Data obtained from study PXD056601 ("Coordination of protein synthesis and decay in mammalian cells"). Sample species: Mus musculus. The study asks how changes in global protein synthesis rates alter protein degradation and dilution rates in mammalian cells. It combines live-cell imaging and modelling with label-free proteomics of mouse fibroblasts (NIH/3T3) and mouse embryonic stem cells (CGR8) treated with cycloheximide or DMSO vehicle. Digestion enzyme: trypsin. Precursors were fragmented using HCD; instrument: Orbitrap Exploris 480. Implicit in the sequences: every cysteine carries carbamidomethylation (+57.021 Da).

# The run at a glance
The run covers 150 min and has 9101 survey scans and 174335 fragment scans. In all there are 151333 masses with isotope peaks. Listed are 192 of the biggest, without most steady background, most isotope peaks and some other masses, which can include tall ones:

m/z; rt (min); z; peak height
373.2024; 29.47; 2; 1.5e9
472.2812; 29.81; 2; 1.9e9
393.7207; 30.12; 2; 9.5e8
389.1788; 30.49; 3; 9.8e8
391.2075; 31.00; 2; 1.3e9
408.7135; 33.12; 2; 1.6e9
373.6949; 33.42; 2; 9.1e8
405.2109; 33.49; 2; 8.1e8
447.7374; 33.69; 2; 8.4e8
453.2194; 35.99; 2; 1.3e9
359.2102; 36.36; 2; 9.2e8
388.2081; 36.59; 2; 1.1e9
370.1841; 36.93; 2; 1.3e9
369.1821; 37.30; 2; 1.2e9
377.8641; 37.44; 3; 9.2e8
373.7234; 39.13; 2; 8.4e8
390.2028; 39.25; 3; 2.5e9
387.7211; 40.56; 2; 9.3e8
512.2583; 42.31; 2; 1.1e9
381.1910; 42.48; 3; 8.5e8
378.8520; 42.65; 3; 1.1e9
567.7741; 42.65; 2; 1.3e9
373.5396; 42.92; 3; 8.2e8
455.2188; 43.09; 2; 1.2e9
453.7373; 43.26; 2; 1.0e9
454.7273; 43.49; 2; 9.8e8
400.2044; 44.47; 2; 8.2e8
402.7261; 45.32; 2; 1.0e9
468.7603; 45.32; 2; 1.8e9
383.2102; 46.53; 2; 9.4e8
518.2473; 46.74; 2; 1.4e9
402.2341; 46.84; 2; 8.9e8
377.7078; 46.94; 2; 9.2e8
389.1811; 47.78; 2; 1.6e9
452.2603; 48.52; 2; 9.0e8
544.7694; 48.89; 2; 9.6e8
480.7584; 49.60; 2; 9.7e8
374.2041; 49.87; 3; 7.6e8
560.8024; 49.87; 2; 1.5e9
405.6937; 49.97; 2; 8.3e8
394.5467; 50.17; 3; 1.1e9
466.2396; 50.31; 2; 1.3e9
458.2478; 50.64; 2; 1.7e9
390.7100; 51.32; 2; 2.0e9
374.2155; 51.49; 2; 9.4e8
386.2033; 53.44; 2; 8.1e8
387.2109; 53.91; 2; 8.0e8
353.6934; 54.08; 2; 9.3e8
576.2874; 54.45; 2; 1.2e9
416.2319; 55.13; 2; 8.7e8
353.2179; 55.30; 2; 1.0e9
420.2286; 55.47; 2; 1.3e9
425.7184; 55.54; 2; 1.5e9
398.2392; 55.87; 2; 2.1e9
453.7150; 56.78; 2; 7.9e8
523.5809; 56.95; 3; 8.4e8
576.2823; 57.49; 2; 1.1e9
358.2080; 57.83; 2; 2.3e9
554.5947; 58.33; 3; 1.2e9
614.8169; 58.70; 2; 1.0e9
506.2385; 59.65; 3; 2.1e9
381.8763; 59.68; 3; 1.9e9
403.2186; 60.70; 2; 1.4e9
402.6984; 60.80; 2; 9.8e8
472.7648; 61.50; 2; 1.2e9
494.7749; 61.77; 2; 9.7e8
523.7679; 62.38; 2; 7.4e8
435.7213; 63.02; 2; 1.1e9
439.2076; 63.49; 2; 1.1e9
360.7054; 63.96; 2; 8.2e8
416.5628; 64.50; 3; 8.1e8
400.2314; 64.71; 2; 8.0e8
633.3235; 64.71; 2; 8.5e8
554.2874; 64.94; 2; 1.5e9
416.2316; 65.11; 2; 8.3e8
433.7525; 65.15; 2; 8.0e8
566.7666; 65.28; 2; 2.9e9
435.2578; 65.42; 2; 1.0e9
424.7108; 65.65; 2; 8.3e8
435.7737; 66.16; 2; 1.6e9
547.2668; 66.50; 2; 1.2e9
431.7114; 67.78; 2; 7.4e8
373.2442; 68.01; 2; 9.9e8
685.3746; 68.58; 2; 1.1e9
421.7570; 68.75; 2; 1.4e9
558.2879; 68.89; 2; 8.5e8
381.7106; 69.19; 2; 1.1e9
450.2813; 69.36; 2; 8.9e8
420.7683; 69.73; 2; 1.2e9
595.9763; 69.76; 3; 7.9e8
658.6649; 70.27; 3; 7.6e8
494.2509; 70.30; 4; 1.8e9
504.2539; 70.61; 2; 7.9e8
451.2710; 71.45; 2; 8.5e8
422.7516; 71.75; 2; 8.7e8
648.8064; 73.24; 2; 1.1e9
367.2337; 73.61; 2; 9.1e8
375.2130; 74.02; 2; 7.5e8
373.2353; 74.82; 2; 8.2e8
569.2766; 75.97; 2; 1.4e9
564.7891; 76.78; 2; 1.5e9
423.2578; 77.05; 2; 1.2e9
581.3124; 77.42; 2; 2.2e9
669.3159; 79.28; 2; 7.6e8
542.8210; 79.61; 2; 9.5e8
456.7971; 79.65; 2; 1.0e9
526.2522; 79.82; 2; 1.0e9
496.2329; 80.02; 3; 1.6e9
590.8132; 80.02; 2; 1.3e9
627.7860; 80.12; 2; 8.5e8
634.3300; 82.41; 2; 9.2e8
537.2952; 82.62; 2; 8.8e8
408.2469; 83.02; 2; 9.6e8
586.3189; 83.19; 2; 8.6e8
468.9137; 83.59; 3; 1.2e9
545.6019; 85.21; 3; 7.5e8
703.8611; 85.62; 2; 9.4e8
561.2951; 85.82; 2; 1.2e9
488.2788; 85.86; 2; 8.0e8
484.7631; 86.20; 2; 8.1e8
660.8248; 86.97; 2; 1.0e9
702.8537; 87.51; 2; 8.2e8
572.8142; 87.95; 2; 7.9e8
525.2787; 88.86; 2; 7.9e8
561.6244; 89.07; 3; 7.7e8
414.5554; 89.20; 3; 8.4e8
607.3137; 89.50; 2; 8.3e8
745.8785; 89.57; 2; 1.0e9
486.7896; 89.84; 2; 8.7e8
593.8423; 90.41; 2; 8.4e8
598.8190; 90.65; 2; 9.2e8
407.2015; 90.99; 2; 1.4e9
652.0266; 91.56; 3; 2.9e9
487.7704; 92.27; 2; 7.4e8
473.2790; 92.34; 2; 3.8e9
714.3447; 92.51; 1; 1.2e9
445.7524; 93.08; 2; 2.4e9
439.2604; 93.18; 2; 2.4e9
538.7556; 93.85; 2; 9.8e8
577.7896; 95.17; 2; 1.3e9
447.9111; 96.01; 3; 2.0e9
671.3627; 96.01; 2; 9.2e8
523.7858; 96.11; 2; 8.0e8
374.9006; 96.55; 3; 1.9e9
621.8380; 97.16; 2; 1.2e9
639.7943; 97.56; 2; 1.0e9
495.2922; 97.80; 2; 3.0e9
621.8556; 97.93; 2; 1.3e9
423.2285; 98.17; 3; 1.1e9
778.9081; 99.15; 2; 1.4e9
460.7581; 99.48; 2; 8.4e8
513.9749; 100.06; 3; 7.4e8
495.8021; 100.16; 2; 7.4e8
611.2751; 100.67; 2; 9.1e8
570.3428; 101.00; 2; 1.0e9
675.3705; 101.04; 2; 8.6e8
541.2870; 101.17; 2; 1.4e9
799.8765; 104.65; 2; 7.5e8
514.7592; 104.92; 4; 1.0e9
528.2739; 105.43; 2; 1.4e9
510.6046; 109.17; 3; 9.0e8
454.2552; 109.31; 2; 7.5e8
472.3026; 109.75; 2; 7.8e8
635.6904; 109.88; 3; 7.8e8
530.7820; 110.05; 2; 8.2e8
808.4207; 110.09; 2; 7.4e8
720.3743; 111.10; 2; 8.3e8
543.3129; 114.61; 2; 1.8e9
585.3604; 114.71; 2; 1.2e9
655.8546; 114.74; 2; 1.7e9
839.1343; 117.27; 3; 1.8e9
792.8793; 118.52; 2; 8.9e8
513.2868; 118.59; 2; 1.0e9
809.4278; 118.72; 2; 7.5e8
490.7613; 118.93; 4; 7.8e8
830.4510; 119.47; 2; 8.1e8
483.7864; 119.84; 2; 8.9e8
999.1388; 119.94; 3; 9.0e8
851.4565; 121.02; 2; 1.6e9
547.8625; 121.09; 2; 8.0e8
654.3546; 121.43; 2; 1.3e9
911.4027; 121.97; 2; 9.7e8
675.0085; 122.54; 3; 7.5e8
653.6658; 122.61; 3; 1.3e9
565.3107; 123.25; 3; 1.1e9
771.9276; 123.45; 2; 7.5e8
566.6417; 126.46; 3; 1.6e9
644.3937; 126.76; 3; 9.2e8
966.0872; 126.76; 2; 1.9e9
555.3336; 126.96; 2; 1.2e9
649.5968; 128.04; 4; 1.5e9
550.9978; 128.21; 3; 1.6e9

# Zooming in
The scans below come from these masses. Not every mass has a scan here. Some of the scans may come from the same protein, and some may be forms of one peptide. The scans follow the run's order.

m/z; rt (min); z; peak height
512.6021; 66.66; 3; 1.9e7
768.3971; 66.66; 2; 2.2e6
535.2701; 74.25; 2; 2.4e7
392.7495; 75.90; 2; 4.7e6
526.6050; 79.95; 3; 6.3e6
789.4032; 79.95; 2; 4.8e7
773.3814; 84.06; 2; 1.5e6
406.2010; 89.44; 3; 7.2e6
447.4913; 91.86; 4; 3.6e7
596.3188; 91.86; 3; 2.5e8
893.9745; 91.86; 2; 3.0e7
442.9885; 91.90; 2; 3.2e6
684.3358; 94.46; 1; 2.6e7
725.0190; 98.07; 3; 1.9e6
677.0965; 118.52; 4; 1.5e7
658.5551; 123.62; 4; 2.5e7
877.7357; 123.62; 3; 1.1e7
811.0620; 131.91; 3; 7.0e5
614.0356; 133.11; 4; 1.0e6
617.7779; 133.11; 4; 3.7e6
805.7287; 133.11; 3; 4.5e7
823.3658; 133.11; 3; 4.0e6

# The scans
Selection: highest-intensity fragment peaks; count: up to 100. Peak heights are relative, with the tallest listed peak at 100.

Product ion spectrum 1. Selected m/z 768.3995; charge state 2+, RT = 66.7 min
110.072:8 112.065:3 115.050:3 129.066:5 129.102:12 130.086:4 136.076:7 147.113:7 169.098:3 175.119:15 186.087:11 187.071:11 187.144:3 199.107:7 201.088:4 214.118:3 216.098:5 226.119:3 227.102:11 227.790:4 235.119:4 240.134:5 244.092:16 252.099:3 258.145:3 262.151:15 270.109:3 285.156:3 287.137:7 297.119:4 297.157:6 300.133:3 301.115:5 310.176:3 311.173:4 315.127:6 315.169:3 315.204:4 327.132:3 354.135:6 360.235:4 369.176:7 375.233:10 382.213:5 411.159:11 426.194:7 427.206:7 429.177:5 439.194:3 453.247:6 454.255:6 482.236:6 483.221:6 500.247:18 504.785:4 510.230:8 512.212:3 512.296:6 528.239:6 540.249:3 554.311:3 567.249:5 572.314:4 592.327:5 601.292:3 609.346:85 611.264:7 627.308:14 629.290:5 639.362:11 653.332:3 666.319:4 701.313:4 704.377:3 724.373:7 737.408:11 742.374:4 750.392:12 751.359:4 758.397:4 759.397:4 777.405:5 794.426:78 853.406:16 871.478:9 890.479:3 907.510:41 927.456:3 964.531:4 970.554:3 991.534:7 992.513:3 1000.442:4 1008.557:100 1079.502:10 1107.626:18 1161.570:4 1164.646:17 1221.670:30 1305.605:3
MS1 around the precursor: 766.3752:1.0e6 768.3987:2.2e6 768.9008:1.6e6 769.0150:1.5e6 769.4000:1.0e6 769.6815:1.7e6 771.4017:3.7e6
Hits:
#1 AGGEGGVTLGQPHLSR [0.99]
From: Eukaryotic translation initiation factor 2 subunit 3, X-linked (Eif2s3x, Q9Z0N1)
Fragment annotation:
110.072 imm. H
115.050 internal GG
129.066 b2
175.119 y1
186.087 b3
187.071 internal GE
214.118 internal GGV
226.119 internal QP
235.119 internal PH
240.134 internal GVT-18
244.092 internal GGE
258.145 internal GVT
262.151 y2
287.137 a4
297.119 b4-18
301.115 internal GGEG
315.127 b4
315.169 internal GGVT
354.135 b5-18
375.233 y3
411.159 b6-18
429.177 b6
454.255 y8(2+)
500.247 a7
504.785 y9(2+)
510.230 b7-18
512.296 y4
528.239 b7
554.311 y10(2+)
592.327 y5-17
601.292 a8
609.346 y5
629.290 b8
704.377 y14(2+)
724.373 b9-18
737.408 y6
742.374 b9
759.397 precursor-18(2+)
777.405 y7-17
794.426 y7
890.479 y8-17
907.510 y8
927.456 b11
991.534 y9-17
1008.557 y9
1107.626 y10
1161.570 b13
1164.646 y11
1221.670 y12

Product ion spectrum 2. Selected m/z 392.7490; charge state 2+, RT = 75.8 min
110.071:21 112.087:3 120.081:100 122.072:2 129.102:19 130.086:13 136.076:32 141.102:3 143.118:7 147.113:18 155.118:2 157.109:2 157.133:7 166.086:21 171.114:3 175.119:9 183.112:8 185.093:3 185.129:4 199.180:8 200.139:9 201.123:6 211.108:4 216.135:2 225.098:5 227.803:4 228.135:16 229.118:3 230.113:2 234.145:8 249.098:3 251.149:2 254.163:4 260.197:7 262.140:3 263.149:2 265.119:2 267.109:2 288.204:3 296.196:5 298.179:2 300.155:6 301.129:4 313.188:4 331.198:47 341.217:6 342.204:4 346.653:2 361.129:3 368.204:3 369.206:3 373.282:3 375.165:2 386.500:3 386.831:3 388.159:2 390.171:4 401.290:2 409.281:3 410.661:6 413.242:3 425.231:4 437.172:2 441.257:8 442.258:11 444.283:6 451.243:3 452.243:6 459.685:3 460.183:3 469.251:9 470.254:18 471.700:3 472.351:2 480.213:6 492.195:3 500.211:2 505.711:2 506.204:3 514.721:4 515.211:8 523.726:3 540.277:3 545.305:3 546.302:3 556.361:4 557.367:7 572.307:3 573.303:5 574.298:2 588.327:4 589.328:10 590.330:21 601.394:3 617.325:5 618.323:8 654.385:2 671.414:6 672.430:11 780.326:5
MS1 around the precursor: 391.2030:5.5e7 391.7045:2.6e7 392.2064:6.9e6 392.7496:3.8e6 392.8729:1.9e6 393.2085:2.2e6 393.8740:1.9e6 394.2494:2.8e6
Hits:
#1 INLIPSK [0.98]
From: Heat shock protein HSP 90-alpha (Hsp90aa1, P07901) (or a close relative)
Fragment annotation:
129.102 y1-18
130.086 y1-17
147.113 y1
200.139 a2
211.108 b2-17
216.135 y2-18
228.135 b2
234.145 y2
298.179 internal IPS
313.188 y3-18
331.198 y3
341.217 b3
444.283 y4
557.367 y5
654.385 y6-17
671.414 y6

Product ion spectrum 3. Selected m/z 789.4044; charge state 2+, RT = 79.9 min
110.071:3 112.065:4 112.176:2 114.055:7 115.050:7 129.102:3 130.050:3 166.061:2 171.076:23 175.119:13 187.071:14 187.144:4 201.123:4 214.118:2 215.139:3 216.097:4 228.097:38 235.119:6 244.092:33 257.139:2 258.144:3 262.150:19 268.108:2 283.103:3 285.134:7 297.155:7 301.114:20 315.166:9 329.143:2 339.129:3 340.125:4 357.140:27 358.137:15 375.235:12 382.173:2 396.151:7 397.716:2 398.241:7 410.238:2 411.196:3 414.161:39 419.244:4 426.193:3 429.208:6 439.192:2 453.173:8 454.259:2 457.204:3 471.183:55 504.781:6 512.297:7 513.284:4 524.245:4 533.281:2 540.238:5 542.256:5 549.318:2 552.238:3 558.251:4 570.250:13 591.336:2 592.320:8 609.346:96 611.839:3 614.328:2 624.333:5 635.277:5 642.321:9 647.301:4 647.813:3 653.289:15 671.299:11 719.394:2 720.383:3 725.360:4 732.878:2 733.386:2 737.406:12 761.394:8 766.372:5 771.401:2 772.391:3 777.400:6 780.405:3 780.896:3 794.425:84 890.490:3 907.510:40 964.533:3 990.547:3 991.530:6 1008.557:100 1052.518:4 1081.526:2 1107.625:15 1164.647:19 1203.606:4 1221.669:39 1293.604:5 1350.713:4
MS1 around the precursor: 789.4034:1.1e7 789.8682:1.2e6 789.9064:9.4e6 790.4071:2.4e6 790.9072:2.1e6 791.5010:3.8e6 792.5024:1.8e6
Against scan 1, the neutral mass is about 42.01 Da heavier. Recurring here: that scan's y7, y8, y8(2+), y9, y9(2+), y10, y11 and y12. Moved by the same mass: scan 1's b2 to 171.076, b3 to 228.097, b4 to 357.140, b6 to 471.183, b7 to 570.250.
Hits:
#1 (ac)-AGGEGGVTLGQPHLSR [0.99]
From: Eukaryotic translation initiation factor 2 subunit 3, X-linked (Eif2s3x, Q9Z0N1)
Fragment annotation:
110.071 imm. H
114.055 b1
115.050 internal GG
171.076 b2
175.119 y1
187.071 internal GE
187.144 internal TL-28
201.123 internal VT
214.118 internal GGV
215.139 internal TL
228.097 b3
235.119 internal PH
244.092 internal GGE
258.144 internal GVT
262.150 y2
301.114 internal GGEG
315.166 internal GGVT
329.143 a4
339.129 b4-18
357.140 b4
375.235 y3
396.151 b5-18
414.161 b5
453.173 b6-18
454.259 y8(2+)
471.183 b6
504.781 y9(2+)
512.297 y4
542.256 a7
552.238 b7-18
570.250 b7
591.336 y5-18
592.320 y5-17
609.346 y5
653.289 b8-18
671.299 b8
719.394 y6-18
720.383 y6-17
732.878 y15(2+)
737.406 y6
766.372 b9-18
777.400 y7-17
780.405 precursor-18(2+)
780.896 precursor-17(2+)
794.425 y7
890.490 y8-17
907.510 y8
990.547 y9-18
991.530 y9-17
1008.557 y9
1107.625 y10
1164.647 y11
1221.669 y12
1350.713 y13

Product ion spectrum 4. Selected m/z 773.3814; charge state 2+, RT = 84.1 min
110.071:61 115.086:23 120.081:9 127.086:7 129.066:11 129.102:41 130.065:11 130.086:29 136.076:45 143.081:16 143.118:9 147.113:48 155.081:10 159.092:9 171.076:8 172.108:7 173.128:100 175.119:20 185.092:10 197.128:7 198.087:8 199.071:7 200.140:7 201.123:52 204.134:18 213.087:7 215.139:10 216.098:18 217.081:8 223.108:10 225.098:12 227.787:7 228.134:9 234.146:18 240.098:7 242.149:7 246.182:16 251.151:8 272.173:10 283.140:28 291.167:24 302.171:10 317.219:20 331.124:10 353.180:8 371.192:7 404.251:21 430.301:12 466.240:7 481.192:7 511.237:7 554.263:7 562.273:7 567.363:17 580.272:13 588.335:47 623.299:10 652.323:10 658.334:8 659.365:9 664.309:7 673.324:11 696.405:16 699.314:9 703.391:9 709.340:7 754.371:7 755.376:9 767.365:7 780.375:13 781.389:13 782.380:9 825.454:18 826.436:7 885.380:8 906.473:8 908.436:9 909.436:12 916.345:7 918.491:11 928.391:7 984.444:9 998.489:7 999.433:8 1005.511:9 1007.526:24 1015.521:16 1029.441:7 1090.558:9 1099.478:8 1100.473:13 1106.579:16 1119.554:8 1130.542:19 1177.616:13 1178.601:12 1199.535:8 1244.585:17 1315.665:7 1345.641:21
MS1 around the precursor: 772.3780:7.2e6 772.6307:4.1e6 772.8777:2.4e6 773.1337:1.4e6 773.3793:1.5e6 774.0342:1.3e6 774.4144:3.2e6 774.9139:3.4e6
Hits:
#1 SLTNDW(kyn)EEHLAVK [0.90]
From: Heat shock protein HSP 90-alpha (Hsp90aa1, P07901)
Fragment annotation:
110.071 imm. H
129.102 y1-18
130.086 y1-17
147.113 y1
159.092 imm. W
173.128 a2
201.123 b2
246.182 y2
302.171 b3
317.219 y3
331.124 internal TND
430.301 y4
567.363 y5
664.309 y11-18(2+)
673.324 y11(2+)
696.405 y6
825.454 y7
998.489 y8-17
1015.521 y8
1130.542 y9
1244.585 y10
1345.641 y11

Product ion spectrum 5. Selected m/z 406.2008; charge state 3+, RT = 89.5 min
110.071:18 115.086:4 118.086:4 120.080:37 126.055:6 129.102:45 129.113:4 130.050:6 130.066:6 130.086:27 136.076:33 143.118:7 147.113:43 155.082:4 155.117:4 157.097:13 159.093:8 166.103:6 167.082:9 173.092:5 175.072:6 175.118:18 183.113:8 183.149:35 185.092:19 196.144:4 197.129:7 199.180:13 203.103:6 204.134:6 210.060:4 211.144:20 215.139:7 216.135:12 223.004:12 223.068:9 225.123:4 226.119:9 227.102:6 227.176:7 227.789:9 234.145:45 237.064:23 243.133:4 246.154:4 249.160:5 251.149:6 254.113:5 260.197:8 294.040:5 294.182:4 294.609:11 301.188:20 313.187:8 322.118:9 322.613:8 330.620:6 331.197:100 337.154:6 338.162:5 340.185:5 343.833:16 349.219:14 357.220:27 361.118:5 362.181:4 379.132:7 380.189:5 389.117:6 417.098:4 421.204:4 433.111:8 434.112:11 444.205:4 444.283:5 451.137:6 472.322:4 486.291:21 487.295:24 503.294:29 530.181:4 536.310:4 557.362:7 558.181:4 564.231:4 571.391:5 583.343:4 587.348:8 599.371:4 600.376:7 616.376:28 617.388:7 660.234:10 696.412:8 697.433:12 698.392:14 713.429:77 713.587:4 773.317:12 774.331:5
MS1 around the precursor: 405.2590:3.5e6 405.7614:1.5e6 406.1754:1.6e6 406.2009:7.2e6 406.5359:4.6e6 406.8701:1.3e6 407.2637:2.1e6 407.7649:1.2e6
Relative to scan 2, the neutral mass is about 432.10 Da heavier. The peaks in common include that scan's y1, y2, y3, y4 and y5. Moved by the same mass: that scan's b2 to 660.234 (b5 here), b3 to 773.317 (b6 here).
Hits:
#1 ELHINLIPSK and an iron(III) ion in place of three protons (+52.911 Da), position not fixed by the fragments [0.90]
From: Heat shock protein HSP 90-alpha (Hsp90aa1, P07901)
Fragment annotation:
110.071 imm. H
129.102 y1-18
130.086 y1-17
147.113 y1
157.097 y3-18(2+)
166.103 y3(2+)
216.135 y2-18
234.145 y2
313.187 y3-18
330.620 b5(2+)
331.197 y3
433.111 b3
444.283 y4
557.362 y5
660.234 b5
773.317 b6

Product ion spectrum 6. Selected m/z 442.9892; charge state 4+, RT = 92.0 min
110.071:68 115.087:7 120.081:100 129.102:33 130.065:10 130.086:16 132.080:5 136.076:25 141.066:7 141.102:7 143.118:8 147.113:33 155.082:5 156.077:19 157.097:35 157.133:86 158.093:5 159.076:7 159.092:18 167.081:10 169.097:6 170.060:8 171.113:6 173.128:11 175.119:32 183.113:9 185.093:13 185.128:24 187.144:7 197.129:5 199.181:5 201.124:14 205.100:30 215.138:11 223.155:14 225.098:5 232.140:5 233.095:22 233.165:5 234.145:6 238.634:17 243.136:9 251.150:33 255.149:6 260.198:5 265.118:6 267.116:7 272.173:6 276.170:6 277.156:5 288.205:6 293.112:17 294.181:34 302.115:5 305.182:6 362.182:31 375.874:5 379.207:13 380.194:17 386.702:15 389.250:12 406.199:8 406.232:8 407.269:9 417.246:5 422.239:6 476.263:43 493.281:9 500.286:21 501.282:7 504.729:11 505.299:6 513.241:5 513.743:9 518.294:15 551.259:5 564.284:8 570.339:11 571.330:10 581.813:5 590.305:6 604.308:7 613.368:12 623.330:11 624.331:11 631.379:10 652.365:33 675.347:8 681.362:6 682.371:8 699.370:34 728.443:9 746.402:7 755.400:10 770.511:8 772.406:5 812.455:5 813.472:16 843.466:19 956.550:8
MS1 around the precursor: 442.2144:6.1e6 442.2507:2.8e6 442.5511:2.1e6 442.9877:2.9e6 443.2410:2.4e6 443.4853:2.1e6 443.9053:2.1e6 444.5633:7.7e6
Hits: not identified

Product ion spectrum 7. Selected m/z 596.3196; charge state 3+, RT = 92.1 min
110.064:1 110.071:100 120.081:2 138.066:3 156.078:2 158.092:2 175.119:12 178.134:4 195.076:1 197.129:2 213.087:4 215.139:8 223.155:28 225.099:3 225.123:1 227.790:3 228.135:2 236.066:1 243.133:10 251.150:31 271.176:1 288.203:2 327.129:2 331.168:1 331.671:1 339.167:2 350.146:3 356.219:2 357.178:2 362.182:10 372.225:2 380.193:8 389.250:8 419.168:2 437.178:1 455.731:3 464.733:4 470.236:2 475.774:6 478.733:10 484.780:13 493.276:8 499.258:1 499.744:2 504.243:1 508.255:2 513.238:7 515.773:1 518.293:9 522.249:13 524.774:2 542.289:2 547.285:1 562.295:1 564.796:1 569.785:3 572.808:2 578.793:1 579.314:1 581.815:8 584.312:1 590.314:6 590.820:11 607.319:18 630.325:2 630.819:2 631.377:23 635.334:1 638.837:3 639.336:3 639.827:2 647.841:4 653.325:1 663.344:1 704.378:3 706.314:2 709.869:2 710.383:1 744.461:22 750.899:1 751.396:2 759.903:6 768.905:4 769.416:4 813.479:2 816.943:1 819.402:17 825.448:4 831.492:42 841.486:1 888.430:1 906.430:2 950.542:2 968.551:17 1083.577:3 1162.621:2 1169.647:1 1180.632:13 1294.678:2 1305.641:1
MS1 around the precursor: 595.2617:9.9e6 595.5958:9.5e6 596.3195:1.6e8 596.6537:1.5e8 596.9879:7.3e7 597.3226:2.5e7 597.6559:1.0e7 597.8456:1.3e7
Hits:
#1 HLEINPDHSIIETLR [0.99]
From: Heat shock protein HSP 90-alpha (Hsp90aa1, P07901)
Fragment annotation:
110.071 imm. H
158.092 y1-17
175.119 y1
197.129 internal TL-18
213.087 internal PD
215.139 internal TL
223.155 a2
225.099 internal HS
225.123 internal LE-18
228.135 internal IN
243.133 internal LE
251.150 b2
271.176 y2-17
288.203 y2
327.129 internal NPD
339.167 internal EIN-18
350.146 internal PDH
356.219 internal LEI
357.178 internal EIN
362.182 b3-18
372.225 y3-17
380.193 b3
389.250 y3
437.178 internal PDHS
475.774 y8-18(2+)
478.733 b8(2+)
484.780 y8(2+)
493.276 b4
513.238 b9-18(2+)
518.293 y4
522.249 b9(2+)
542.289 y9(2+)
569.785 b10-18(2+)
578.793 b10(2+)
581.815 y10-18(2+)
590.314 precursor-18(3+)
590.820 y10(2+)
607.319 b5
631.377 y5
635.334 b11(2+)
638.837 y11-18(2+)
639.336 y11-18(2+) M+1
647.841 y11(2+)
663.344 internal PDHSII
704.378 b6
744.461 y6
759.903 y13-18(2+)
768.905 y13(2+)
813.479 y7-18
819.402 b7
825.448 y14(2+)
831.492 y7
950.542 y8-18
968.551 y8
1083.577 y9
1162.621 y10-18
1180.632 y10
1294.678 y11

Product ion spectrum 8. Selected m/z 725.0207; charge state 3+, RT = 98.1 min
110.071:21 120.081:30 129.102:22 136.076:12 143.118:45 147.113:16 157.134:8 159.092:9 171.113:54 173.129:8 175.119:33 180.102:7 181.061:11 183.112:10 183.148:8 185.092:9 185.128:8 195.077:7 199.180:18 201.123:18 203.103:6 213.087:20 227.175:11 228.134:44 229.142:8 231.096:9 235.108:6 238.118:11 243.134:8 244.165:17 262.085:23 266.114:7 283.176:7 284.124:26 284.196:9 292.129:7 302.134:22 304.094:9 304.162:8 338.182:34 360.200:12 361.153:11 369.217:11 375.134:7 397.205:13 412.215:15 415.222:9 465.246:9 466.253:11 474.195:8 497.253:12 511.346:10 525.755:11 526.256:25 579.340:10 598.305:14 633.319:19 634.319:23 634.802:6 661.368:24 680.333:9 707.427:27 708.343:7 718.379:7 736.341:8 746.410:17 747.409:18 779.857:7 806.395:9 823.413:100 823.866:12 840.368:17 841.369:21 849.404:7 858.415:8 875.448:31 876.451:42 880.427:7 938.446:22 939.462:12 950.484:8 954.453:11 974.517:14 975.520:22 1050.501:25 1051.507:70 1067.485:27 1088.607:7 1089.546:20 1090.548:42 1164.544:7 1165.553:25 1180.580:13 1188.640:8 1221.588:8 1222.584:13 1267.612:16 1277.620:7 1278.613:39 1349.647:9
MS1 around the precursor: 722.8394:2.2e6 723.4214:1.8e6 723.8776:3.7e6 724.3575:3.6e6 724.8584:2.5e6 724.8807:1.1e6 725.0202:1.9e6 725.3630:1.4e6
Hits:
#1 ETALLSSGFSLEDPQTHANR [0.99]
From: Heat shock protein HSP 90-alpha (Hsp90aa1, P07901)
Fragment annotation:
110.071 imm. H
120.081 imm. F
175.119 y1
203.103 a2
213.087 b2-18
231.096 b2
284.124 b3-18
292.129 internal SGF
302.134 b3
360.200 y3
397.205 b4-18
412.215 y7(2+)
415.222 b4
497.253 y4
598.305 y5
708.343 y6-18
736.341 y13(2+)
779.857 y14(2+)
806.395 y7-17
823.413 y7
938.446 y8
1067.485 y9
1180.580 y10
1267.612 y11

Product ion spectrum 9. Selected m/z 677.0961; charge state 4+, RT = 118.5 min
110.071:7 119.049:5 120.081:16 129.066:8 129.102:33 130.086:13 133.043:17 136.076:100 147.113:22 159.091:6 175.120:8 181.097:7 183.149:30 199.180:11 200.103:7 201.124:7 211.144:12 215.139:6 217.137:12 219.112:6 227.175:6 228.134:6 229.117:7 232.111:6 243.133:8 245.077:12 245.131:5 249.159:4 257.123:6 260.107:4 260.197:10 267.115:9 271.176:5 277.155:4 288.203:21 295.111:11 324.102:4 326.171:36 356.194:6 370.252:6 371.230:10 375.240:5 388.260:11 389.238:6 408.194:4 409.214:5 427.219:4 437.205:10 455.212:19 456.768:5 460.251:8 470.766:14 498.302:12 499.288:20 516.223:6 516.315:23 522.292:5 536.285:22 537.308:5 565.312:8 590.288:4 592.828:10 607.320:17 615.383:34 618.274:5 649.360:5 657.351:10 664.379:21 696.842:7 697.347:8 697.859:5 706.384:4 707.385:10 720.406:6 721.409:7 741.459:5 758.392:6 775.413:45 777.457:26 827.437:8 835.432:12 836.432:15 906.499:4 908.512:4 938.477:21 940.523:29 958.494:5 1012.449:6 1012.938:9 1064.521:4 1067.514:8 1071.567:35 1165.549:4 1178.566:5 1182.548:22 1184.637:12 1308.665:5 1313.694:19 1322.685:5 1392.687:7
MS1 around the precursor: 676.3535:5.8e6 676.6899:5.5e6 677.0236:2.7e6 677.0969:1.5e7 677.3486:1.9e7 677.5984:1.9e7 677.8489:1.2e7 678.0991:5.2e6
Hits:
#1 KHGLEVIYMIEPIDEYCVQQLK [0.99]
From: Heat shock protein HSP 90-alpha (Hsp90aa1, P07901)
Fragment annotation:
110.071 imm. H
129.102 y1-18
130.086 y1-17
133.043 imm. C(cam)
136.076 imm. Y
147.113 y1
183.149 internal PI-28
201.124 internal EV-28
211.144 internal PI
215.139 internal LE-28
217.137 internal MI-28
228.134 internal VQ
229.117 internal EV
232.111 internal CV-28
243.133 internal LE
245.077 internal DE
245.131 internal MI
249.159 internal IY-28
257.123 internal QQ
260.107 internal CV
260.197 y2
267.115 internal YM-28
277.155 internal IY
295.111 internal YM
324.102 internal YC
326.171 internal PID
356.194 internal VQQ
371.230 y3-17
388.260 y3
389.238 b7(2+)
408.194 internal IYM
455.212 internal EPID
470.766 b8(2+)
498.302 y4-18
499.288 y4-17
516.223 internal CVQQ
516.315 y4
536.285 b9(2+)
565.312 b5
592.828 b10(2+)
615.383 y5
618.274 internal PIDEY
657.351 b11(2+)
664.379 b6
696.842 y11(2+)
697.347 y11(2+) M+1
758.392 y6-17
775.413 y6
777.457 b7
938.477 y7
940.523 b8
1067.514 y8
1071.567 b9
1182.548 y9
1184.637 b10
1313.694 b11
1392.687 y11

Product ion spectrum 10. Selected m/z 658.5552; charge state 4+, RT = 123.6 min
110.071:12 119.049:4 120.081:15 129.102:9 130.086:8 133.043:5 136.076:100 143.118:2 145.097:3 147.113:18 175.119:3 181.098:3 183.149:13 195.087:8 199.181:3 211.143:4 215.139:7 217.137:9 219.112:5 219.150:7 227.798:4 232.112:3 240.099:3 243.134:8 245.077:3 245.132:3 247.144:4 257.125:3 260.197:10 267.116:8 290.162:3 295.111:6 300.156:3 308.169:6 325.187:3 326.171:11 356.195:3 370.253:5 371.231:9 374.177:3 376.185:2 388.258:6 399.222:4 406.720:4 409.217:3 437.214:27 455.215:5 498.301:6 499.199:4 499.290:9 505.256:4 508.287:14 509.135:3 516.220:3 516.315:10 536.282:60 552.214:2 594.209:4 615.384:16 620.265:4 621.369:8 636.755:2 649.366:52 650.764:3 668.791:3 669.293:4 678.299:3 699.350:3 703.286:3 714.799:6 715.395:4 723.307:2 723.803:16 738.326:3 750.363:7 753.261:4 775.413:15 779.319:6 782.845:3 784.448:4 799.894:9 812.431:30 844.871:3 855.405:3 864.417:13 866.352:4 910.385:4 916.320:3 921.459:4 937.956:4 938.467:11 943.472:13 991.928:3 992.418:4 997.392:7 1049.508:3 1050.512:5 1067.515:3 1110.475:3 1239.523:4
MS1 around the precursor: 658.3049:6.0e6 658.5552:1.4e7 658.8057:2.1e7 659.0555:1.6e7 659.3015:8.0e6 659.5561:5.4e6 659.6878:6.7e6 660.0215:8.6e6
Compared with scan 9, this peptide measures about 74.16 Da lighter. Shared peaks include scan 9's y1, y2, y3, y4, y5, y6, y7 and y8. Moved by the same mass, divided by the ion's charge: that scan's b11 to 1239.523 (b10 here), b11(2+) to 620.265 (b10(2+) here).
Hits:
#1 HGLEVIYM(ox)IEPIDEYCVQQLK plus a calcium ion in place of two protons (+37.947 Da), site not determined [0.70]
#2 HGLEVIYMIEP(ox)IDEYCVQQLK with a calcium ion in place of two protons (+37.947 Da) (unlocalised) [0.20]
The doubt is over which residue is modified.
From: Heat shock protein HSP 90-alpha (Hsp90aa1, P07901)
Fragment annotation (top candidate):
110.071 imm. H
129.102 y1-18
130.086 y1-17
133.043 imm. C(cam)
136.076 imm. Y
147.113 y1
183.149 internal PI-28
195.087 b2
211.143 internal PI
215.139 internal LE-28
219.112 b4(2+)
243.134 internal LE
245.077 internal DE
257.125 internal QQ
260.197 y2
290.162 b3-18
300.156 internal GLE
308.169 b3
325.187 b6(2+)
326.171 internal PID
356.195 internal VQQ
371.231 y3-17
388.258 y3
399.222 internal GLEV
406.720 b7(2+)
409.217 a4
437.214 b4
455.215 internal PIDE
498.301 y4-18
499.290 y4-17
508.287 a5
516.220 internal CVQQ
516.315 y4
536.282 b5
552.214 internal EYCV
615.384 y5
620.265 b10(2+)
621.369 a6
649.366 b6
668.791 b11(2+)
775.413 y6
782.845 b13(2+)
812.431 b7
910.385 y14(2+)
921.459 y7-17
938.467 y7
991.928 y15(2+)
1049.508 y8-18
1050.512 y8-17
1067.515 y8
1239.523 b10

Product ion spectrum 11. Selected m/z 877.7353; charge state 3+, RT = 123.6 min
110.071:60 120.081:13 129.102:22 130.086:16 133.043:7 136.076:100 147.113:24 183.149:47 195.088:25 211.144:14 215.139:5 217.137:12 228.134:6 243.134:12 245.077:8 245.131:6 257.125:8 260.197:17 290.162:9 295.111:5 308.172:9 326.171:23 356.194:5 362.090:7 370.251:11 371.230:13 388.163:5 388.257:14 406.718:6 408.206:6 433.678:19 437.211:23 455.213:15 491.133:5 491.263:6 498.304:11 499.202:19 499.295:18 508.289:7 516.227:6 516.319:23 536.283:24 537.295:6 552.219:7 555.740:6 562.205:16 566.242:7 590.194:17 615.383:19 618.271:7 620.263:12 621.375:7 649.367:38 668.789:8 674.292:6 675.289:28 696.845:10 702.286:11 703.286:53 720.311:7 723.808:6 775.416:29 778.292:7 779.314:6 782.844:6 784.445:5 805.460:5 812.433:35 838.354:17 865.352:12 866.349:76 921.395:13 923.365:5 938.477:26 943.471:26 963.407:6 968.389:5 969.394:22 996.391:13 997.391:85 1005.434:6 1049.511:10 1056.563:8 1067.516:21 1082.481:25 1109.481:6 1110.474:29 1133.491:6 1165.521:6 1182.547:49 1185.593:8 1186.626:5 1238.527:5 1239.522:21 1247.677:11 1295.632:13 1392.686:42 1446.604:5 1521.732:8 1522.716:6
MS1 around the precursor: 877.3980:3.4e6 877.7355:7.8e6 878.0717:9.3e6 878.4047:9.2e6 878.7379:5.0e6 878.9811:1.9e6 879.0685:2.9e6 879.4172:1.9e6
Hits: no confident match

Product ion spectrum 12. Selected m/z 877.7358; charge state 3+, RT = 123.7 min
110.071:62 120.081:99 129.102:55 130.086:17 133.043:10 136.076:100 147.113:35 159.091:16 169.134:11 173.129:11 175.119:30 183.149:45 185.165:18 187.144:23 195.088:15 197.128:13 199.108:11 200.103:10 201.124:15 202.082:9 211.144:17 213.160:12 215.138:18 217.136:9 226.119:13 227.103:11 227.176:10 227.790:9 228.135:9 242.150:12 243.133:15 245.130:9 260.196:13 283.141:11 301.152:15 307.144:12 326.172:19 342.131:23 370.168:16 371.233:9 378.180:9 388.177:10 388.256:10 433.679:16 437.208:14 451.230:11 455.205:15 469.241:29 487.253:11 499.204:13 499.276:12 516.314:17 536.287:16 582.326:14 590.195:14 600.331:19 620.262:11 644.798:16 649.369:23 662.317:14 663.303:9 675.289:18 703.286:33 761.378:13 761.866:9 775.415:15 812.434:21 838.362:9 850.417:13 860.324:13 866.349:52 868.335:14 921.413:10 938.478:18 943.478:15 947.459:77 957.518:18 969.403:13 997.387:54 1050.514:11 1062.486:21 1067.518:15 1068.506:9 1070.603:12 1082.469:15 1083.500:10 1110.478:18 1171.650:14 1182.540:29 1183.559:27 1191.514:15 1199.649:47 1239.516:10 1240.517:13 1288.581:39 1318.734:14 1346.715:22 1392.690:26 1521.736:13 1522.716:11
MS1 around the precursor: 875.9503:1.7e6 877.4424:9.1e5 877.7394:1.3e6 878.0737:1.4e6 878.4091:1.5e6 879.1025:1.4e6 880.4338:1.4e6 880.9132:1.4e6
Hits: unassigned

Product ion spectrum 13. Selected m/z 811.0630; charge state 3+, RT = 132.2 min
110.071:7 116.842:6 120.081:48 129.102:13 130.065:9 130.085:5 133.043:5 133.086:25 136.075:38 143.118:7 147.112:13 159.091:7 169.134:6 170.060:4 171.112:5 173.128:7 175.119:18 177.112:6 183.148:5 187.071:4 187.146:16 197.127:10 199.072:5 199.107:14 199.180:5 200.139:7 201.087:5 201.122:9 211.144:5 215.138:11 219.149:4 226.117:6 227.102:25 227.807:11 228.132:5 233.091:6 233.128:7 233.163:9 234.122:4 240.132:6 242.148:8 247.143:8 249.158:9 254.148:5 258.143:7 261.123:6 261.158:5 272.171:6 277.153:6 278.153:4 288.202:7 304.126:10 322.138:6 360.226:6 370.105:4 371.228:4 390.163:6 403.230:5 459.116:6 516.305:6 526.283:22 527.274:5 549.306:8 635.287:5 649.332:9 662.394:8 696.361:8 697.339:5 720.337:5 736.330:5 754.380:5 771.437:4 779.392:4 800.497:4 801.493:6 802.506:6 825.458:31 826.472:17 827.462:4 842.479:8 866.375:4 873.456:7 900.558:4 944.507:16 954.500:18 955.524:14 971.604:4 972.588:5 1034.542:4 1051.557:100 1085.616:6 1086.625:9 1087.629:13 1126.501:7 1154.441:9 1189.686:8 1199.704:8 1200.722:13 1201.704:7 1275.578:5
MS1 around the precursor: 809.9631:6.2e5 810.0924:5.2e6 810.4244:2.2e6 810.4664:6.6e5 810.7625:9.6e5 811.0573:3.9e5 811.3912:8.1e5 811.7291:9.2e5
Hits:
#1 VFIM(ox)DNCEELIPEYLNFIR [0.99]
From: Heat shock protein HSP 90-alpha (Hsp90aa1, P07901)
Fragment annotation:
120.081 imm. F
133.043 imm. C(cam)
136.075 imm. Y
175.119 y1
219.149 a2
247.143 b2
288.202 y2
360.226 b3
390.163 internal PEY
526.283 y8(2+)
549.306 y4
662.394 y5
736.330 b6
825.458 y6
954.500 y7
1051.557 y8
1154.441 b9

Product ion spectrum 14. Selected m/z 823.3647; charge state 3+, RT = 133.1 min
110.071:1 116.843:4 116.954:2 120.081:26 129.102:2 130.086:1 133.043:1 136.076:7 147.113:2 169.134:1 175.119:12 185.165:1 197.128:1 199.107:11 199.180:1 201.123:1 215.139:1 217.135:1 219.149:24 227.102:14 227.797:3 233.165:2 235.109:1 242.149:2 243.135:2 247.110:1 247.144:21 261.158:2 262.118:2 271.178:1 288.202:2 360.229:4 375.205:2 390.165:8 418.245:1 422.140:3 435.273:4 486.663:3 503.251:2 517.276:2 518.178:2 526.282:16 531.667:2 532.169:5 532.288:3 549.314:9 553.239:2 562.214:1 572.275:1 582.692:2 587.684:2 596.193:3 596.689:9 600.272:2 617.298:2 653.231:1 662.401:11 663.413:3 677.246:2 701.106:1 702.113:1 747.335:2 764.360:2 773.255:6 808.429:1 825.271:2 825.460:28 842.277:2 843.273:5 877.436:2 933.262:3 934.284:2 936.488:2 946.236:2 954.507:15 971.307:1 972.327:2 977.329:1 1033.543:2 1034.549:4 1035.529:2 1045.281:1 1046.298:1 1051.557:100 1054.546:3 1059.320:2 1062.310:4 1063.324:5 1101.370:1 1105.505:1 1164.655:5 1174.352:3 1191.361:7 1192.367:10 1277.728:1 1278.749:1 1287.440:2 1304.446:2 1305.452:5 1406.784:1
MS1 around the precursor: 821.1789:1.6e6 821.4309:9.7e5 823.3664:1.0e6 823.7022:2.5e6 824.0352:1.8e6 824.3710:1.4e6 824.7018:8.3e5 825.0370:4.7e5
Compared with scan 13, this peptide measures about 36.91 Da heavier. Shared peaks include that scan's y1, y2, y4, y5, y6, y7, y8 and y8(2+). Shifted by that mass: scan 13's b9 to 1191.361.
Hits:
#1 VFIMDNCEELIPEYLNFIR + an iron(III) ion in place of three protons (+52.911 Da) (site open) [0.90]
From: Heat shock protein HSP 90-alpha (Hsp90aa1, P07901)
Fragment annotation:
120.081 imm. F
133.043 imm. C(cam)
136.076 imm. Y
175.119 y1
199.107 internal PE-28
215.139 internal EL-28
219.149 a2
227.102 internal PE
233.165 internal FI-28
243.135 internal EL
247.144 b2
261.158 internal FI
262.118 internal NF
271.178 y2-17
288.202 y2
360.229 b3
375.205 internal LNF
390.165 internal PEY
418.245 y3-17
435.273 y3
503.251 internal IPEY
517.276 y8-18(2+)
526.282 y8(2+)
532.288 y4-17
549.314 y4
662.401 y5
764.360 internal PEYLNF
773.255 b6
808.429 y6-17
825.460 y6
933.262 b7
936.488 y7-18
954.507 y7
1033.543 y8-18
1034.549 y8-17
1045.281 b8-17
1051.557 y8
1062.310 b8
1164.655 y9
1174.352 b9-17
1191.361 b9
1277.728 y10
1287.440 b10-17
1304.446 b10
1406.784 y11

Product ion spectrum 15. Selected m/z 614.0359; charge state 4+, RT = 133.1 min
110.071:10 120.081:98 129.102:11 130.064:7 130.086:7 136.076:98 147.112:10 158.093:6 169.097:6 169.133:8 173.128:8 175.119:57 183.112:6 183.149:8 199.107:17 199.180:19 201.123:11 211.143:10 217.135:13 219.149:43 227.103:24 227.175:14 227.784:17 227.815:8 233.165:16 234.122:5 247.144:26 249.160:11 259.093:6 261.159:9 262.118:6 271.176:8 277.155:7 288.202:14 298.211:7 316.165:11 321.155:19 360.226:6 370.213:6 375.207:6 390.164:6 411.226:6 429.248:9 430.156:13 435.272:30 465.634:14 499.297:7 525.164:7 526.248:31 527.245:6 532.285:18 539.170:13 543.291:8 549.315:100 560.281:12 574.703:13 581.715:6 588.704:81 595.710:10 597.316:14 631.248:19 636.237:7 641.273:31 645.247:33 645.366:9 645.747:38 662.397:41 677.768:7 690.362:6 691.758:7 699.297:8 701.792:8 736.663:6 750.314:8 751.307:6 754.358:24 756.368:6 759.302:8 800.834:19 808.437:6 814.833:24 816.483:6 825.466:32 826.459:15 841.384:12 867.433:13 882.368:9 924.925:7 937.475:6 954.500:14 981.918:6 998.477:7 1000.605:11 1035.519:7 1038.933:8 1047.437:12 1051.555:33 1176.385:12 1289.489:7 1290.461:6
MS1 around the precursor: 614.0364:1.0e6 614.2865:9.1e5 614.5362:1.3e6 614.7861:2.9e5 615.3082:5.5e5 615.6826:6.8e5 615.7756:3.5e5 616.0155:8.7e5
Against scan 14, the neutral mass is about 14.96 Da lighter. Shared peaks include that scan's y1, y2, y3, y4, y5, y6, y7 and y8. Shifted by that mass: that scan's b9 to 1176.385, b10 to 1289.489.
Hits:
#1 VFIMDNCEELIPEYLNFIR and a calcium ion in place of two protons (+37.947 Da), position not fixed by the fragments [0.90]
From: Heat shock protein HSP 90-alpha (Hsp90aa1, P07901)
Fragment annotation:
120.081 imm. F
136.076 imm. Y
158.093 y1-17
175.119 y1
183.149 internal IP-28
199.107 internal PE-28
199.180 internal LI-28
211.143 internal IP
219.149 a2
227.103 internal PE
227.175 internal LI
233.165 internal FI-28
234.122 internal NF-28
247.144 b2
249.160 internal YL-28
259.093 internal EE
261.159 internal FI
262.118 internal NF
271.176 y2-17
277.155 internal YL
288.202 y2
360.226 b3
390.164 internal PEY
435.272 y3
532.285 y4-17
549.315 y4
645.366 y5-17
662.397 y5
808.437 y6-17
825.466 y6
937.475 y7-17
954.500 y7
981.918 y15(2+)
1038.933 y16-17(2+)
1047.437 y16(2+)
1051.555 y8
1176.385 b9
1289.489 b10

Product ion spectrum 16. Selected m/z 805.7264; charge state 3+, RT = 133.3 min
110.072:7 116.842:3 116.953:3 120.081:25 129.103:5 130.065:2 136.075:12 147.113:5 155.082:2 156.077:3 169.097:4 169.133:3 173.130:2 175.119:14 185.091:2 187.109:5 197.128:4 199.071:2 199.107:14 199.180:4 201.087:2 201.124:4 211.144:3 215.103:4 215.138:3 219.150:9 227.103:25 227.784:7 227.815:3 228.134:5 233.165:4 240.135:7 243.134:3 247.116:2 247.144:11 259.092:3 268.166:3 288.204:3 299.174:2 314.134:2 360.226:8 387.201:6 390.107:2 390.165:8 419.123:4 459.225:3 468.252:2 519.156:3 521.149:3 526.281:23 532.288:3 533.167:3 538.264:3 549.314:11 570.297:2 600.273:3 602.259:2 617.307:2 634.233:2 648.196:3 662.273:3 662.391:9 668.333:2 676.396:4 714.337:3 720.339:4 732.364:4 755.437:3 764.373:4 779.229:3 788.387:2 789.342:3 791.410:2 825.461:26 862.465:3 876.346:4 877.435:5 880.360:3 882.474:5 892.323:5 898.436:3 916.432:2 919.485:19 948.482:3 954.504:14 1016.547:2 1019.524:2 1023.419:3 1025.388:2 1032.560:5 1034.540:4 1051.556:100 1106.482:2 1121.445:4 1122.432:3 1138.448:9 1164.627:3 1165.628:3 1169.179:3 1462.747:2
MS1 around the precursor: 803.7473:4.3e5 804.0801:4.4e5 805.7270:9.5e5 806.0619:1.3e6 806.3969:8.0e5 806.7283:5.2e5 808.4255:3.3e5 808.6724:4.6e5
Against scan 13, the neutral mass is about 16.01 Da lighter. Shared peaks include that scan's y1, y2, y4, y5, y6, y7, y8 and y8(2+). Shifted by that mass: scan 13's b9 to 1138.448.
Hits:
#1 VFIMDNCEELIPEYLNFIR [0.99]
From: Heat shock protein HSP 90-alpha (Hsp90aa1, P07901)
Fragment annotation:
120.081 imm. F
136.075 imm. Y
175.119 y1
199.107 internal PE-28
211.144 internal IP
215.138 internal EL-28
219.150 a2
227.103 internal PE
228.134 internal LN
243.134 internal EL
247.144 b2
259.092 internal EE
288.204 y2
360.226 b3
390.107 internal DNC
390.165 internal PEY
419.123 internal CEE
521.149 internal MDNC
526.281 y8(2+)
532.288 y4-17
533.167 internal NCEE
538.264 internal YLNF
549.314 y4
662.391 y5
720.339 b6
825.461 y6
880.360 b7
954.504 y7
1034.540 y8-17
1051.556 y8
1121.445 b9-17
1138.448 b9
1164.627 y9
1165.628 y9 M+1

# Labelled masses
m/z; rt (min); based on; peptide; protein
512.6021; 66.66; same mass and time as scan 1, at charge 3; AGGEGGVTLGQPHLSR; Eif2s3x
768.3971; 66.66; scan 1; AGGEGGVTLGQPHLSR; Eif2s3x
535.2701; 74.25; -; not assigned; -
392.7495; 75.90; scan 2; INLIPSK; Hsp90aa1 (or a close relative)
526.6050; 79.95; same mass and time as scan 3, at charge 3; (ac)-AGGEGGVTLGQPHLSR; Eif2s3x
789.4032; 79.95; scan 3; (ac)-AGGEGGVTLGQPHLSR; Eif2s3x
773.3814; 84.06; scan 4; SLTNDW(kyn)EEHLAVK; Hsp90aa1
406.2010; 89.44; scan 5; ELHINLIPSK + an iron(III) ion in place of three protons (+52.911 Da) (site open); Hsp90aa1
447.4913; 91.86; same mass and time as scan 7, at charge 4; HLEINPDHSIIETLR; Hsp90aa1
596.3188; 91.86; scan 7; HLEINPDHSIIETLR; Hsp90aa1
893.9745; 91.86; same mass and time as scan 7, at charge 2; HLEINPDHSIIETLR; Hsp90aa1
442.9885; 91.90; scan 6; not assigned; -
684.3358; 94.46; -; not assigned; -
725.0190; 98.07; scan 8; ETALLSSGFSLEDPQTHANR; Hsp90aa1
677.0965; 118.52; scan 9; KHGLEVIYMIEPIDEYCVQQLK; Hsp90aa1
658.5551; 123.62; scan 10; HGLEVIYM(ox)IEPIDEYCVQQLK and a calcium ion in place of two protons (+37.947 Da), position not fixed by the fragments (site uncertain); Hsp90aa1
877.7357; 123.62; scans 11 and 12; not assigned; -
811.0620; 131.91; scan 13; VFIM(ox)DNCEELIPEYLNFIR; Hsp90aa1
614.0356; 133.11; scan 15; VFIMDNCEELIPEYLNFIR + a calcium ion in place of two protons (+37.947 Da) (site open); Hsp90aa1
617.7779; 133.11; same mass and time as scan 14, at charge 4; VFIMDNCEELIPEYLNFIR and an iron(III) ion in place of three protons (+52.911 Da), position not fixed by the fragments; Hsp90aa1
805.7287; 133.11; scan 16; VFIMDNCEELIPEYLNFIR; Hsp90aa1
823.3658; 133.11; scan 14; VFIMDNCEELIPEYLNFIR + an iron(III) ion in place of three protons (+52.911 Da) (site open); Hsp90aa1

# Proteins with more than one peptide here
- Scans 2, 4, 5, 7, 8, 9, 10, 13, 14, 15 and 16: 8 peptides of Heat shock protein HSP 90-alpha (Hsp90aa1, P07901). These scans cover residues 75-84, 316-328, 369-387, 514-535, 634-648 and 669-688 of its 733 residues. 1 of the peptides could also come from a close relative.